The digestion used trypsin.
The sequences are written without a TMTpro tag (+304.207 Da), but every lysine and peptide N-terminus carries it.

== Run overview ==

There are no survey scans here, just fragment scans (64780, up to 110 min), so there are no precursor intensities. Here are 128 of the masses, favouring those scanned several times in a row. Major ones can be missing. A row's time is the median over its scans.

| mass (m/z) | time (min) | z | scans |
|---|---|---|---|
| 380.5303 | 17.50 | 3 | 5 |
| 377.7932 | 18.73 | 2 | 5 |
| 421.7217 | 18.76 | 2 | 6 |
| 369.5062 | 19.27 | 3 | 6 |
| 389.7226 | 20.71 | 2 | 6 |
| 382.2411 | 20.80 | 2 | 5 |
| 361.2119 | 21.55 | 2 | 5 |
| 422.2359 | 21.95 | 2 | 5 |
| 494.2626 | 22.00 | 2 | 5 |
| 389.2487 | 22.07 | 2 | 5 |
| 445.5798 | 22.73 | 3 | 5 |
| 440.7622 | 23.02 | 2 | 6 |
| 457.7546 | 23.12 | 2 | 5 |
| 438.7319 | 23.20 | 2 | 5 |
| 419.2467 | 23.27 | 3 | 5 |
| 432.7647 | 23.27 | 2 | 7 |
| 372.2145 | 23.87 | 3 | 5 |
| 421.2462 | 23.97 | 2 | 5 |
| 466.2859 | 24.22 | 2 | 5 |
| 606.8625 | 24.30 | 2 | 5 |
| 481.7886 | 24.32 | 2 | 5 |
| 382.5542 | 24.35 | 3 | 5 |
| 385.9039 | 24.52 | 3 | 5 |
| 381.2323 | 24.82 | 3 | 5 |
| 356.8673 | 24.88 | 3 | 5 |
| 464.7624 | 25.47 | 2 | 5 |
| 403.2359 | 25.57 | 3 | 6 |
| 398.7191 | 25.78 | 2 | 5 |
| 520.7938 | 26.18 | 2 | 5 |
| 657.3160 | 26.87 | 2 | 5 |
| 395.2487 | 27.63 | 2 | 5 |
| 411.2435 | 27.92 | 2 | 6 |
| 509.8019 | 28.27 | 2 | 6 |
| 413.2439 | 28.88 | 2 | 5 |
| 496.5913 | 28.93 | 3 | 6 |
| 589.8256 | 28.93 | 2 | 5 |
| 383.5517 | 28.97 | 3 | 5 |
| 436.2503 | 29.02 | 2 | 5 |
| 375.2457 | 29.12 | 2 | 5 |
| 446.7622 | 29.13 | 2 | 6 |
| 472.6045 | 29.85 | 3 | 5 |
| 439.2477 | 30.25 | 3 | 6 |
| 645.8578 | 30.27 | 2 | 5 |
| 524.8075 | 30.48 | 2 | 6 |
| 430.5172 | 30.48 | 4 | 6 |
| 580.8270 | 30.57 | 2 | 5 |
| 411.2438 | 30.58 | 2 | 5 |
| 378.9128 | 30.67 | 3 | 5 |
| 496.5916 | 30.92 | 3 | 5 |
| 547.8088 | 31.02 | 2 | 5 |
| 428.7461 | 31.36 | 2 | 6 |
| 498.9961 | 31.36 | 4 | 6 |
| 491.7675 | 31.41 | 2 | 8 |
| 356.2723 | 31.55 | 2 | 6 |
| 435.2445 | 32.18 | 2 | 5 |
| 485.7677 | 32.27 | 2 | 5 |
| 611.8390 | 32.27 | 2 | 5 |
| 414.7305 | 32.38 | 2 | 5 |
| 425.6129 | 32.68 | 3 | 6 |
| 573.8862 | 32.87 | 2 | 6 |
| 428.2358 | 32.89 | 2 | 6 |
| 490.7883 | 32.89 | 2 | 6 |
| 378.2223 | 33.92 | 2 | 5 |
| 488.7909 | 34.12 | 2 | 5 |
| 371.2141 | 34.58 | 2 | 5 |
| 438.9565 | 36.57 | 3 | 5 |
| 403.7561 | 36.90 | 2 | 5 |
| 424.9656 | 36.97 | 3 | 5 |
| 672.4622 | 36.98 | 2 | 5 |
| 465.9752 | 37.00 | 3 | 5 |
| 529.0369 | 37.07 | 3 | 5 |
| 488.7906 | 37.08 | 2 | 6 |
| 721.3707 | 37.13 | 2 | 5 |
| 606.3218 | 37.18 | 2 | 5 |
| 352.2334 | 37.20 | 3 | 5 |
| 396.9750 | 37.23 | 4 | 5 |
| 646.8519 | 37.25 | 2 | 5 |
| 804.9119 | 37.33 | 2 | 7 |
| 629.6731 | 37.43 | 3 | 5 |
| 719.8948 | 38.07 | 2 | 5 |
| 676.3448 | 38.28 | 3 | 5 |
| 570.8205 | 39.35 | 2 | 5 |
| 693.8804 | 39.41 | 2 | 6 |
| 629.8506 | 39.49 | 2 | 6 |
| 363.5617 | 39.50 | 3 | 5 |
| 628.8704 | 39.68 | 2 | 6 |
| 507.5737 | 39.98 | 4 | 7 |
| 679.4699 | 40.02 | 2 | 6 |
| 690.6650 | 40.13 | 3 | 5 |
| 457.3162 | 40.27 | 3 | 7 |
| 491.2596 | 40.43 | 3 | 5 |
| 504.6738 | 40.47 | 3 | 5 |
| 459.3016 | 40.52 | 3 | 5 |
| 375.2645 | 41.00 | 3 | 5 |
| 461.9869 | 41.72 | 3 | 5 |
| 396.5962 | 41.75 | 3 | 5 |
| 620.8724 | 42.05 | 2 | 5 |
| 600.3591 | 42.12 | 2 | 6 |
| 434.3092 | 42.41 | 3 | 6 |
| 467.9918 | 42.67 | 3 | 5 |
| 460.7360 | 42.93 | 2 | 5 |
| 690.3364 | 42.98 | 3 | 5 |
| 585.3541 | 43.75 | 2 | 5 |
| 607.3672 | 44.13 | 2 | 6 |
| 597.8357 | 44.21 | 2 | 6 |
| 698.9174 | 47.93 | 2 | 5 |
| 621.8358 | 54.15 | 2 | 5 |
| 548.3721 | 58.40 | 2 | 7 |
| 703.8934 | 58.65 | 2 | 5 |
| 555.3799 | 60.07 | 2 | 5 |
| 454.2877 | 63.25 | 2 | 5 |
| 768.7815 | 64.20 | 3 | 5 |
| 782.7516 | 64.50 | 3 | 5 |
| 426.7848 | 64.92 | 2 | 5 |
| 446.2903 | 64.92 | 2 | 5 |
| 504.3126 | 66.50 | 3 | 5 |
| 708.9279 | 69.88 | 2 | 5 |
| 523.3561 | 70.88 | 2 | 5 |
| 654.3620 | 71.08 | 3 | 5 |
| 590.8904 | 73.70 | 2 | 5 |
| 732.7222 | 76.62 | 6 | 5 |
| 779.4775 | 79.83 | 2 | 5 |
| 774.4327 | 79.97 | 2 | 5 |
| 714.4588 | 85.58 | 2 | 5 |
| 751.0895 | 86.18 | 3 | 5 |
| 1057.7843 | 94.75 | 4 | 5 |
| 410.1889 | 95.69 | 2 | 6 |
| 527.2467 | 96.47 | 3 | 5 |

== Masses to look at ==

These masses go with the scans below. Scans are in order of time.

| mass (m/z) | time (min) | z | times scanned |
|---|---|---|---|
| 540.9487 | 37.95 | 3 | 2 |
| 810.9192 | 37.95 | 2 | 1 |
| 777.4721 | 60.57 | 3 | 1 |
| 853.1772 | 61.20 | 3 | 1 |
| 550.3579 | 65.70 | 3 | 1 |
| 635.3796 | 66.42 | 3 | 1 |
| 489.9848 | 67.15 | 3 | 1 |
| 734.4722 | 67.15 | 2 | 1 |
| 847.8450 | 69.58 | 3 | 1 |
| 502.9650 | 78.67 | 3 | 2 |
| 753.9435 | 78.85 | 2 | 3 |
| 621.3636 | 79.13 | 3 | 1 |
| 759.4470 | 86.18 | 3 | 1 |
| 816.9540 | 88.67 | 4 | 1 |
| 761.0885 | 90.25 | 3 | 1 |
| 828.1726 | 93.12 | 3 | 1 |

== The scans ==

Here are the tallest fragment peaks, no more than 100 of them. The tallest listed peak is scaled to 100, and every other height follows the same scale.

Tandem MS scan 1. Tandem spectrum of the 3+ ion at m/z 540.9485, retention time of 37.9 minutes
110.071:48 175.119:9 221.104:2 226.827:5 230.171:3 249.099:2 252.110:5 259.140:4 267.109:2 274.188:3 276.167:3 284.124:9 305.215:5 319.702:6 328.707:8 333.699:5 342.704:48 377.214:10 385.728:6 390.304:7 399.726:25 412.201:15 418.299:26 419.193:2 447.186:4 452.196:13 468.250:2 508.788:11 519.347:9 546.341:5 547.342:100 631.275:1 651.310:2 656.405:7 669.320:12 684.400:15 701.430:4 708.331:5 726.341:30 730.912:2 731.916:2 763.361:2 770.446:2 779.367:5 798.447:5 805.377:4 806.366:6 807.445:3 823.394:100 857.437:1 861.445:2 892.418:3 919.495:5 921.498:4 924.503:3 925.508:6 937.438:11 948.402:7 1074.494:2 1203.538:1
Rank 1: LEHNPGEYTTR
Probability: 99%
Could also be: none found
Marked peaks:
175.119,y1+
276.167,y2+
377.214,y3+
669.320,y5+
726.341,y6+
823.394,y7+
412.201,y7++
937.438,y8+
1074.494,y9+
1203.538,y10+
418.299,b1+
547.342,b2+
684.400,b3+
342.704,b3++
798.447,b4+
399.726,b4++
259.140,y2-NH3+
651.310,y5-H2O+
708.331,y6-H2O+
805.377,y7-H2O+
806.366,y7-NH3+
333.699,b3-H2O++
468.250,b6-NH3++
390.304,a1+
519.347,a2+
656.405,a3+
770.446,a4+
249.099,int(EH-H2O)
252.110,int(HN)
267.109,int(EH)
284.124,int(PGE)
447.186,int(PGEY)
110.071,imm. H
305.215,whole tag

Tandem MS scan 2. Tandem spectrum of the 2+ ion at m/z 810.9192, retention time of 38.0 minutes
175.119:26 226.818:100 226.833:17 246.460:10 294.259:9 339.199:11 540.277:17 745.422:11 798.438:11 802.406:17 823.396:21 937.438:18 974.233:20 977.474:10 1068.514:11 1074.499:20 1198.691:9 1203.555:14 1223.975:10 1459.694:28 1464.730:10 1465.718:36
The same neutral mass as scan 1, in a different charge state and at about the same time. The peaks in common include that scan's b4+, y1+, y7+, y8+ and y9+.
Rank 1: LEHNPGEYTTR
Probability: 99%
Could also be: none found
Marked peaks:
175.119,y1+
540.277,y4+
823.396,y7+
937.438,y8+
1074.499,y9+
798.438,b4+
802.406,parent-NH3++

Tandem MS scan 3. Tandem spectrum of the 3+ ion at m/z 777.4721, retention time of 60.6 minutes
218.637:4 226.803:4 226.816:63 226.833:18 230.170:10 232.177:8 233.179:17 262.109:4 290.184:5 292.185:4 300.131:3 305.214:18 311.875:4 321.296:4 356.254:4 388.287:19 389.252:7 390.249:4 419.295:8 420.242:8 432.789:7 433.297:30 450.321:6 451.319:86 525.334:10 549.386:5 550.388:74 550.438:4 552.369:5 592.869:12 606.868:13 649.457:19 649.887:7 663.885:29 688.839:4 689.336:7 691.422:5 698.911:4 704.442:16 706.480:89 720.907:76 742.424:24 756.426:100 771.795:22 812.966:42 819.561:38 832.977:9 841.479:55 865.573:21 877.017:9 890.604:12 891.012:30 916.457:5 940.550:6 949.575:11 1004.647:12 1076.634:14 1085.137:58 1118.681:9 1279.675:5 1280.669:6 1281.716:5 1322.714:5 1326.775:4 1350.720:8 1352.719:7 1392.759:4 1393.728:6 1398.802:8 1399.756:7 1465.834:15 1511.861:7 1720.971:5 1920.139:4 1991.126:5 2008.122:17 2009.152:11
Rank 1: QKPSYNNALGVVK
Probability: 99%
Could also be: none found
Marked peaks:
451.319,y1+
550.388,y2+
649.457,y3+
706.480,y4+
819.561,y5+
890.604,y6+
1004.647,y7+
1118.681,y8+
1465.834,y11+
949.575,y12++
865.573,b2+
433.297,b2++
525.334,b4++
606.868,b5++
1326.775,b6+
663.885,b6++
720.907,b7++
1511.861,b8+
756.426,b8++
812.966,b9++
841.479,b10++
891.012,b11++
940.550,b12++
832.977,b10-NH3++
771.795,parent-NH3+++
300.131,int(NNA)
305.214,whole tag

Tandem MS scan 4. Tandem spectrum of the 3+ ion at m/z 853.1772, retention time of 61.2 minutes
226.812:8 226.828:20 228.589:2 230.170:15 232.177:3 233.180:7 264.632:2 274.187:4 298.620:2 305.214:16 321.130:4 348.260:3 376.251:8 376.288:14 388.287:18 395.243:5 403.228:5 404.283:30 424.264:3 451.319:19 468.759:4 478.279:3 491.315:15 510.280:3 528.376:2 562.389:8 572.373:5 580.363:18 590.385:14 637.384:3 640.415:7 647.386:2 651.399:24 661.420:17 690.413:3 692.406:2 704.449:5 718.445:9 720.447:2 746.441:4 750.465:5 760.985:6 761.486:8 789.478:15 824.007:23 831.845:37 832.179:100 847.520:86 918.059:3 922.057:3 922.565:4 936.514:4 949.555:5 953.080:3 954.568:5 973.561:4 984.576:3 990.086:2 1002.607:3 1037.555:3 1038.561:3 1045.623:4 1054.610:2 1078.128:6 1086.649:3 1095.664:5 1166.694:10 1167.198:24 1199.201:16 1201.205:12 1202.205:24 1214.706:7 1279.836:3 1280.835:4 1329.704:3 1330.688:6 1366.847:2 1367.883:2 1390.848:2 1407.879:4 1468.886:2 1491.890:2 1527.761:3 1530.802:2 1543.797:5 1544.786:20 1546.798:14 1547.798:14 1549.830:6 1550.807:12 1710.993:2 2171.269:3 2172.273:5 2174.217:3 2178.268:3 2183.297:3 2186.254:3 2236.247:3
Rank 1: VSVAGAM[+15.9949]TLQKPVAEK
Probability: 99%
Could also be: none found
Marked peaks:
451.319,y1+
580.363,y2+
651.399,y3+
750.465,y4+
847.520,y5+
424.264,y5++
640.415,y6++
1407.879,y7+
704.449,y7++
760.985,y8++
984.576,y13++
404.283,b1+
491.315,b2+
590.385,b3+
661.420,b4+
718.445,b5+
789.478,b6+
936.514,b7+
1037.555,b8+
1710.993,b11+
1390.848,y7-NH3+
572.373,b3-H2O+
973.561,b8-CH4SO+
1086.649,b9-CH4SO+
1214.706,b10-CH4SO+
376.288,a1+
562.389,a3+
761.486,a6+
831.845,parent-CH4SO+++
305.214,whole tag
832.179,parent-CH4SO+++ isotope
1038.561,b8+ isotope

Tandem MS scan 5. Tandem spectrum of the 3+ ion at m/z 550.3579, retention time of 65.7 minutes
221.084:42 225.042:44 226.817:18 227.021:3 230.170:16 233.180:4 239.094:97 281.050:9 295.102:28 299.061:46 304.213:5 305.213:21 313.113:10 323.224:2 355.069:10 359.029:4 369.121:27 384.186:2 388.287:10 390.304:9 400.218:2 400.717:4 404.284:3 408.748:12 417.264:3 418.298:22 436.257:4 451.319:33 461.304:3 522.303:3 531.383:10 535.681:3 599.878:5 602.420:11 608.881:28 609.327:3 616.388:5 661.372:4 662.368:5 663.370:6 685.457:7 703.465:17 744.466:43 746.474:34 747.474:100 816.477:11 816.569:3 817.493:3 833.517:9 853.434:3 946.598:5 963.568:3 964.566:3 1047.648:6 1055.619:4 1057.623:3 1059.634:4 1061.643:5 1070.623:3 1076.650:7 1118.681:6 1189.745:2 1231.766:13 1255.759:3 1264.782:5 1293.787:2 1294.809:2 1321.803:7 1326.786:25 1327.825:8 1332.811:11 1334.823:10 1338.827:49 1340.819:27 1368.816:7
Rank 1: ILATLPERK
Probability: 99%
Could also be: none found
Marked peaks:
451.319,y1+
304.213,y2++
833.517,y4+
417.264,y4++
946.598,y5+
1047.648,y6+
1118.681,y7+
1231.766,y8+
616.388,y8++
418.298,b1+
531.383,b2+
602.420,b3+
703.465,b4+
599.878,b8++
408.748,y4-NH3++
685.457,b4-H2O+
390.304,a1+
305.213,whole tag

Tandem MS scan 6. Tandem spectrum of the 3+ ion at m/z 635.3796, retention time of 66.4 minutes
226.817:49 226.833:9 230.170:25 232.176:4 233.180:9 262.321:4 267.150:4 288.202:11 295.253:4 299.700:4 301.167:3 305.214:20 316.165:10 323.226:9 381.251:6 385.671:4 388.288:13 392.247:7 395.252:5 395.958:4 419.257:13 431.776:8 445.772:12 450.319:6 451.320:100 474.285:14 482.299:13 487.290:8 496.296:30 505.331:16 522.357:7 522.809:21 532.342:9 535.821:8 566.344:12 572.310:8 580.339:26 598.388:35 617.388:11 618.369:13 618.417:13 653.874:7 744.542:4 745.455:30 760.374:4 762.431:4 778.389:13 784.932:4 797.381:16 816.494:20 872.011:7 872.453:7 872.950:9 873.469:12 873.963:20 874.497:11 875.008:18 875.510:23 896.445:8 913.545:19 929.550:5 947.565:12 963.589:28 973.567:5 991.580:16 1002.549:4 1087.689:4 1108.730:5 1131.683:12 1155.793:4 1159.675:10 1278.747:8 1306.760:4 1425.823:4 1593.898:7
Rank 1: RGIASTTPAFFK
Probability: 99%
Could also be: none found
Marked peaks:
451.320,y1+
598.388,y2+
299.700,y2++
745.455,y3+
816.494,y4+
913.545,y5+
395.252,b5++
445.772,b6++
991.580,b7+
496.296,b7++
1159.675,b9+
580.339,b9++
653.874,b10++
973.567,b7-H2O+
487.290,b7-H2O++
535.821,b8-H2O++
963.589,a7+
1131.683,a9+
316.165,int(PAF)
305.214,whole tag

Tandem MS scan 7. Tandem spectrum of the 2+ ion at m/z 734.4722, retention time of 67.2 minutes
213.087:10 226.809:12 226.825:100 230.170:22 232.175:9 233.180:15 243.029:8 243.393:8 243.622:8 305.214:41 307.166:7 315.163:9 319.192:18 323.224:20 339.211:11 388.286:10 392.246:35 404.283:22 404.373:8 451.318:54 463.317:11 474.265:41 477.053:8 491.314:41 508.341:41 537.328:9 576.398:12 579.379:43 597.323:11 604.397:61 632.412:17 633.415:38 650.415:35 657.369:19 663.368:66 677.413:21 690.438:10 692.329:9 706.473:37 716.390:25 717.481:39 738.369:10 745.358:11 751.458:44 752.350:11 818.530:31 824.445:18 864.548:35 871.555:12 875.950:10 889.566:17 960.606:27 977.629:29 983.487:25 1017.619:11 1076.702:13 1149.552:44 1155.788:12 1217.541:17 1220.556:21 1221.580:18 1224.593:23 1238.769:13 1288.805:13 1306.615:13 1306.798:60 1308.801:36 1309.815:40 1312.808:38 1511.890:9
Rank 1: SVLLTAAGK
Probability: 99%
Could also be: none found
Marked peaks:
451.318,y1+
508.341,y2+
579.379,y3+
650.415,y4+
751.458,y5+
864.548,y6+
977.629,y7+
1076.702,y8+
392.246,b1+
491.314,b2+
604.397,b3+
717.481,b4+
818.530,b5+
889.566,b6+
960.606,b7+
1017.619,b8+
871.555,b6-H2O+
463.317,a2+
576.398,a3+
305.214,whole tag

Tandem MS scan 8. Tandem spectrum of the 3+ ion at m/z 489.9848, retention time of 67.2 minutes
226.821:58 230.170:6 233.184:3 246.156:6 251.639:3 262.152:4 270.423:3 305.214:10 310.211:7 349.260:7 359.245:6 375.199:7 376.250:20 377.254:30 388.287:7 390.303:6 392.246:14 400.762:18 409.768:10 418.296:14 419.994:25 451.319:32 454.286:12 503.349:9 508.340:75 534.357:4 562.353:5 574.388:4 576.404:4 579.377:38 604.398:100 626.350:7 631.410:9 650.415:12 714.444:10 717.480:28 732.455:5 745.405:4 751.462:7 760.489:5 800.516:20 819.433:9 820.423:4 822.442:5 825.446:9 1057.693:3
The same neutral mass as scan 7, at another charge and at about the same time. The peaks in common include scan 7's b1+, b3+, b4+, y1+, y2+, y3+, y4+ and y5+.
Rank 1: SVLLTAAGK
Probability: 99%
Could also be: none found
Marked peaks:
451.319,y1+
508.340,y2+
579.377,y3+
650.415,y4+
751.462,y5+
392.246,b1+
604.398,b3+
717.480,b4+
562.353,y3-NH3+
800.516,b5-H2O+
576.404,a3+
305.214,whole tag

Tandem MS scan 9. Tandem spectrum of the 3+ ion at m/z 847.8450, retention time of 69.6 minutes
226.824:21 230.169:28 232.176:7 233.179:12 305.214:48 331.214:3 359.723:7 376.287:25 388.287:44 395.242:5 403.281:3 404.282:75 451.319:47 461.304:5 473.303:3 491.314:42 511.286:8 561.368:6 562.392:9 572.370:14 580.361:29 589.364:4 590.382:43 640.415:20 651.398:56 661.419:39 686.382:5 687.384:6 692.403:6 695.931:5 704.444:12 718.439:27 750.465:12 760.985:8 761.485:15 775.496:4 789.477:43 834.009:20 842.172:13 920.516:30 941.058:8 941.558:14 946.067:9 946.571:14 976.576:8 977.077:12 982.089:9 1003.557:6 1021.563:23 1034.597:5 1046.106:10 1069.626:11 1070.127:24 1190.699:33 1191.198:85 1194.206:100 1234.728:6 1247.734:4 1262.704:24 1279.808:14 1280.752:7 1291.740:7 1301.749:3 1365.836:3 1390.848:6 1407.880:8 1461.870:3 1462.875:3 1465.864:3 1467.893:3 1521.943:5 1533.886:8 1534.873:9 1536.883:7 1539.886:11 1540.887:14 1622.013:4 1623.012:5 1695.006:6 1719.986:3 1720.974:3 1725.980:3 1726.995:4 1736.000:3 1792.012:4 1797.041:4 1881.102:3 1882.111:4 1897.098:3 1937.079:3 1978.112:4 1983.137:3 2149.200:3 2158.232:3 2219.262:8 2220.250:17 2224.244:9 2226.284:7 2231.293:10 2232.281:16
Relative to scan 4, this peptide measures about 16.00 Da lighter. Shared peaks include that scan's y1+, y2+, y3+, y4+, y6++, y7+, y7++ and y8++. Shifted by that mass, divided by the ion's charge: that scan's b7+ to 920.516, b8+ to 1021.563, b11+ to 1695.006, y13++ to 976.576.
Rank 1: VSVAGAMTLQKPVAEK
Probability: 99%
Could also be: none found
Marked peaks:
451.319,y1+
580.361,y2+
651.398,y3+
750.465,y4+
640.415,y6++
1407.880,y7+
704.444,y7++
760.985,y8++
1622.013,y9+
1881.102,y12+
941.058,y12++
976.576,y13++
1069.626,y15++
404.282,b1+
491.314,b2+
590.382,b3+
661.419,b4+
718.439,b5+
789.477,b6+
920.516,b7+
1021.563,b8+
1262.704,b10+
1695.006,b11+
946.067,b13++
1046.106,b15++
1390.848,y7-NH3+
695.931,y7-NH3++
473.303,b2-H2O+
572.370,b3-H2O+
1003.557,b8-H2O+
376.287,a1+
562.392,a3+
761.485,a6+
842.172,parent-NH3+++
561.368,int(QK)
775.496,int(TLQK)
305.214,whole tag
941.558,y12++ isotope
946.571,b13++ isotope
977.077,y13++ isotope
1070.127,y15++ isotope
1623.012,y9+ isotope
1882.111,y12+ isotope

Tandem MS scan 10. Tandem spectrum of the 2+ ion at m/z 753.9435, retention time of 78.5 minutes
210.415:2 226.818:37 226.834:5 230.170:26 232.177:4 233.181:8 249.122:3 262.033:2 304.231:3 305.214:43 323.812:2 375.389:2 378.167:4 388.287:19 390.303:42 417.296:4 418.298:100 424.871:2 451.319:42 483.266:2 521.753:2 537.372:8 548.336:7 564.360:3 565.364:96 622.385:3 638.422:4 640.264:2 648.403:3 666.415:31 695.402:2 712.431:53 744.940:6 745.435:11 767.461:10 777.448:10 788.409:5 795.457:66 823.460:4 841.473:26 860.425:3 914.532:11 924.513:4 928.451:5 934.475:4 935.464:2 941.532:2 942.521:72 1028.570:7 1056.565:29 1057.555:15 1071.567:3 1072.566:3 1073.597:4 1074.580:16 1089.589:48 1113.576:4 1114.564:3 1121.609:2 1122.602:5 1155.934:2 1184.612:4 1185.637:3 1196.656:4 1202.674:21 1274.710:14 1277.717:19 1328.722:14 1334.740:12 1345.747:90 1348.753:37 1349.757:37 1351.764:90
Rank 1: LFTEFNK
Probability: 99%
Could also be: none found
Marked peaks:
451.319,y1+
712.431,y3+
841.473,y4+
1089.589,y6+
418.298,b1+
565.364,b2+
666.415,b3+
795.457,b4+
942.521,b5+
1056.565,b6+
548.336,y2-NH3+
695.402,y3-NH3+
823.460,y4-H2O+
1072.566,y6-NH3+
648.403,b3-H2O+
777.448,b4-H2O+
924.513,b5-H2O+
390.303,a1+
537.372,a2+
638.422,a3+
767.461,a4+
914.532,a5+
1028.570,a6+
744.940,parent-H2O++
745.435,parent-NH3++
249.122,int(FT)
378.167,int(FTE)
305.214,whole tag

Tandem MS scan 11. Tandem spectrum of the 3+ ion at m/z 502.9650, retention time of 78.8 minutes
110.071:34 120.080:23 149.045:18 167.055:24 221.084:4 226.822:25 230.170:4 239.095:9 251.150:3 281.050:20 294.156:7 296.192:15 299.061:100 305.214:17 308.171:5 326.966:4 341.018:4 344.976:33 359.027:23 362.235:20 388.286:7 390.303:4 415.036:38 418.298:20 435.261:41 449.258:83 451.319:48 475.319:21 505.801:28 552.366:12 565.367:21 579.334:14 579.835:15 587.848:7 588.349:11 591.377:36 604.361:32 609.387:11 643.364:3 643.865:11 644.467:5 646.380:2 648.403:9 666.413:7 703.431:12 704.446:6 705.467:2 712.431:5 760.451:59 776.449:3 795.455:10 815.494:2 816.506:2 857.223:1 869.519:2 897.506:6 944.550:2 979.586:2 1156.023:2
The same neutral mass as scan 10, in a different charge state and at about the same time. The peaks in common include that scan's b1+, b2+, b3+, b4+, y1+ and y3+.
Rank 1: LFTEFNK
Probability: 90%
Could also be: none found
Marked peaks:
451.319,y1+
712.431,y3+
418.298,b1+
565.367,b2+
666.413,b3+
795.455,b4+
648.403,b3-H2O+
390.303,a1+
120.080,imm. F
305.214,whole tag
Further peaks fit a co-eluting peptide: GIEVGHIFQLGTK [z=4] - b2+ 475.319, y2+ 552.366, b3+ 604.361, y3+ 609.387, b4+ 703.431, b5+ 760.451, b6+ 897.506

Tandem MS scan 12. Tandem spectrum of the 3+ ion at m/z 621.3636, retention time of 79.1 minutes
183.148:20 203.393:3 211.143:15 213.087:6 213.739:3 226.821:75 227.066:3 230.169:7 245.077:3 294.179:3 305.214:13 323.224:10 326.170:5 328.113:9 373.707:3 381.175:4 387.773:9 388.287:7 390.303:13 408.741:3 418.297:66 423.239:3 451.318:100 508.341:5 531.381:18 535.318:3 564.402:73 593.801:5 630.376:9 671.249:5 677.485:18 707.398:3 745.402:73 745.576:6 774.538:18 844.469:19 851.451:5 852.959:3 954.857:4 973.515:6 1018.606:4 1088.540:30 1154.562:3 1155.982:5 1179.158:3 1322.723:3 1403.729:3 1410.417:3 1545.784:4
Rank 1: LPDDVEDPLIK
Probability: 99%
Could also be: none found
Marked peaks:
451.318,y1+
564.402,y2+
677.485,y3+
774.538,y4+
387.773,y4++
1018.606,y6+
418.297,b1+
630.376,b3+
745.402,b4+
844.469,b5+
973.515,b6+
1088.540,b7+
390.303,a1+
183.148,int(PL-CO)
211.143,int(PL)
213.087,int(PD)
227.066,int(ED-H2O)
245.077,int(ED)
326.170,int(DPL)
328.113,int(PDD)
671.249,int(PDDVED)
305.214,whole tag

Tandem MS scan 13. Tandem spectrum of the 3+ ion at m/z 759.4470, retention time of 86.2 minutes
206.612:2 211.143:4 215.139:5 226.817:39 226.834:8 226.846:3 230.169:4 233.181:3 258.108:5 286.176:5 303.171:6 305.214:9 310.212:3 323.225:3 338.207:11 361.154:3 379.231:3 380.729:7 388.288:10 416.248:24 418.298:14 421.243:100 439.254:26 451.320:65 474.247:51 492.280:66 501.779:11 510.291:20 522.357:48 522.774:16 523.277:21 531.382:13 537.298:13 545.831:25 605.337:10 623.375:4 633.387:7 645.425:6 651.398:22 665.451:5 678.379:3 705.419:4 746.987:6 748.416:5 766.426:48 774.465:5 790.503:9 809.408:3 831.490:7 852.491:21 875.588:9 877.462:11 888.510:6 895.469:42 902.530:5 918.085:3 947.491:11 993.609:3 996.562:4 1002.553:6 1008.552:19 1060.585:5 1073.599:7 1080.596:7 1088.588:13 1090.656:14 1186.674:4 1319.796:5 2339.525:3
Rank 1: LLNENNALPPLANFK
Probability: 99%
Could also be: none found
Marked peaks:
451.320,y1+
993.609,y6+
1090.656,y7+
545.831,y7++
418.298,b1+
531.382,b2+
645.425,b3+
774.465,b4+
888.510,b5+
1002.553,b6+
1073.599,b7+
1186.674,b8+
305.214,whole tag

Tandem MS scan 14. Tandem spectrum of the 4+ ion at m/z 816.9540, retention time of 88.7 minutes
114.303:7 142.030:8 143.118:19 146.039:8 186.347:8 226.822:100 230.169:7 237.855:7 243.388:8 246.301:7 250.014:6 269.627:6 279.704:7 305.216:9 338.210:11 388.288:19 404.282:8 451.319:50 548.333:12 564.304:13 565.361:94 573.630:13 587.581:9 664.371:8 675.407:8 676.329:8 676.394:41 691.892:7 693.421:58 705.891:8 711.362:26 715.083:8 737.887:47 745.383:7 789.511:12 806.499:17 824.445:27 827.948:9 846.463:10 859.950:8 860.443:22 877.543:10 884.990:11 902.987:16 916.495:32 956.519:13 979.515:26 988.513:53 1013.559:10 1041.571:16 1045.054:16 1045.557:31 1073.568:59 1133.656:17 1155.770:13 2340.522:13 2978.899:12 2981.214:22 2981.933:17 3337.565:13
Rank 1: SFGDIPLVHGM[+15.9949]PFISGIGIEALQNK
Probability: 99%
Could also be: none found
Marked peaks:
451.319,y1+
565.361,y2+
693.421,y3+
806.499,y4+
877.543,y5+
711.362,b4+
824.445,b5+
1133.656,b8+
664.371,b10++
737.887,b11++
859.950,b13++
916.495,b14++
988.513,b16++
1045.054,b17++
1073.568,b18++
548.333,y2-NH3+
675.407,y3-H2O+
676.394,y3-NH3+
979.515,b16-H2O++
305.216,whole tag
1045.557,b17++ isotope

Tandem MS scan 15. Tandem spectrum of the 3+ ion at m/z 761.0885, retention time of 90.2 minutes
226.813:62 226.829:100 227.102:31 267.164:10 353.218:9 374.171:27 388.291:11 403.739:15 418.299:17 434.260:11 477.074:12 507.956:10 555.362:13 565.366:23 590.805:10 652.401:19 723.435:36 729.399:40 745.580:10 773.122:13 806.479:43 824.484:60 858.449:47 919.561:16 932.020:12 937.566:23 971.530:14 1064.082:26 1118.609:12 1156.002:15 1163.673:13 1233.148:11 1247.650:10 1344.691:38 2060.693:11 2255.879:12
Rank 1: LFSATLPEFLEGQQQLR
Probability: 99%
Could also be: none found
Marked peaks:
729.399,y6+
858.449,y7+
971.530,y8+
1118.609,y9+
1247.650,y10+
1344.691,y11+
418.299,b1+
565.366,b2+
652.401,b3+
723.435,b4+
824.484,b5+
937.566,b6+
1163.673,b8+
806.479,b5-H2O+
919.561,b6-H2O+
227.102,int(PE)
374.171,int(PEF)

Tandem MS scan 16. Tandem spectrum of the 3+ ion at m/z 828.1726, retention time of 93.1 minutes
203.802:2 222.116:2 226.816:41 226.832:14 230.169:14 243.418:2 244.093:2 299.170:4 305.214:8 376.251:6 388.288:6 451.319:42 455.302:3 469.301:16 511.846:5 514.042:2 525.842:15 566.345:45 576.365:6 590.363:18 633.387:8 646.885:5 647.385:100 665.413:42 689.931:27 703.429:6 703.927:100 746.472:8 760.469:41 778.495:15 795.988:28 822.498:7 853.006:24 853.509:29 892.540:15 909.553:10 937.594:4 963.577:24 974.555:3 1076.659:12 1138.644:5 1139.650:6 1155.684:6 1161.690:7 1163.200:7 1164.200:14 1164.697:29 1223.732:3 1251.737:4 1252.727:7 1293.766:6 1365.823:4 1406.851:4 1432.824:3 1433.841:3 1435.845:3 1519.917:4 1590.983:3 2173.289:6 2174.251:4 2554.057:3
Rank 1: AKEIENIIANLVDK
Probability: 99%
Could also be: none found
Marked peaks:
451.319,y1+
566.345,y2+
665.413,y3+
778.495,y4+
892.540,y5+
963.577,y6+
1076.659,y7+
1432.824,y10+
376.251,b1+
937.594,b3+
469.301,b3++
525.842,b4++
590.363,b5++
1293.766,b6+
647.385,b6++
1406.851,b7+
703.927,b7++
1519.917,b8+
760.469,b8++
795.988,b9++
853.006,b10++
909.553,b11++
822.498,parent-NH3+++
244.093,int(EN)
299.170,int(IAN)
305.214,whole tag
853.509,b10++ isotope

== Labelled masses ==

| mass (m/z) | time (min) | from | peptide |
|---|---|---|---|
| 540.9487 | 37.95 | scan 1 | LEHNPGEYTTR |
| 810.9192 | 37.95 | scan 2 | LEHNPGEYTTR |
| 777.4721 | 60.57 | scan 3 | QKPSYNNALGVVK |
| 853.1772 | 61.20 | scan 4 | VSVAGAM[+15.9949]TLQKPVAEK |
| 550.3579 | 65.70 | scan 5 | ILATLPERK |
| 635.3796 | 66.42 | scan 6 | RGIASTTPAFFK |
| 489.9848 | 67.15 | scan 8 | SVLLTAAGK |
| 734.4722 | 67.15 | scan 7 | SVLLTAAGK |
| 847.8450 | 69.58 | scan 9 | VSVAGAMTLQKPVAEK |
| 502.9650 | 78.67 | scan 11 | LFTEFNK |
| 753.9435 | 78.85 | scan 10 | LFTEFNK |
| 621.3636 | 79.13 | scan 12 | LPDDVEDPLIK |
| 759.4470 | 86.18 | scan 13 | LLNENNALPPLANFK |
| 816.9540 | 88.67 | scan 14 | SFGDIPLVHGM[+15.9949]PFISGIGIEALQNK |
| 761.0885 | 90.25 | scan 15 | LFSATLPEFLEGQQQLR |
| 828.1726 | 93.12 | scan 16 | AKEIENIIANLVDK |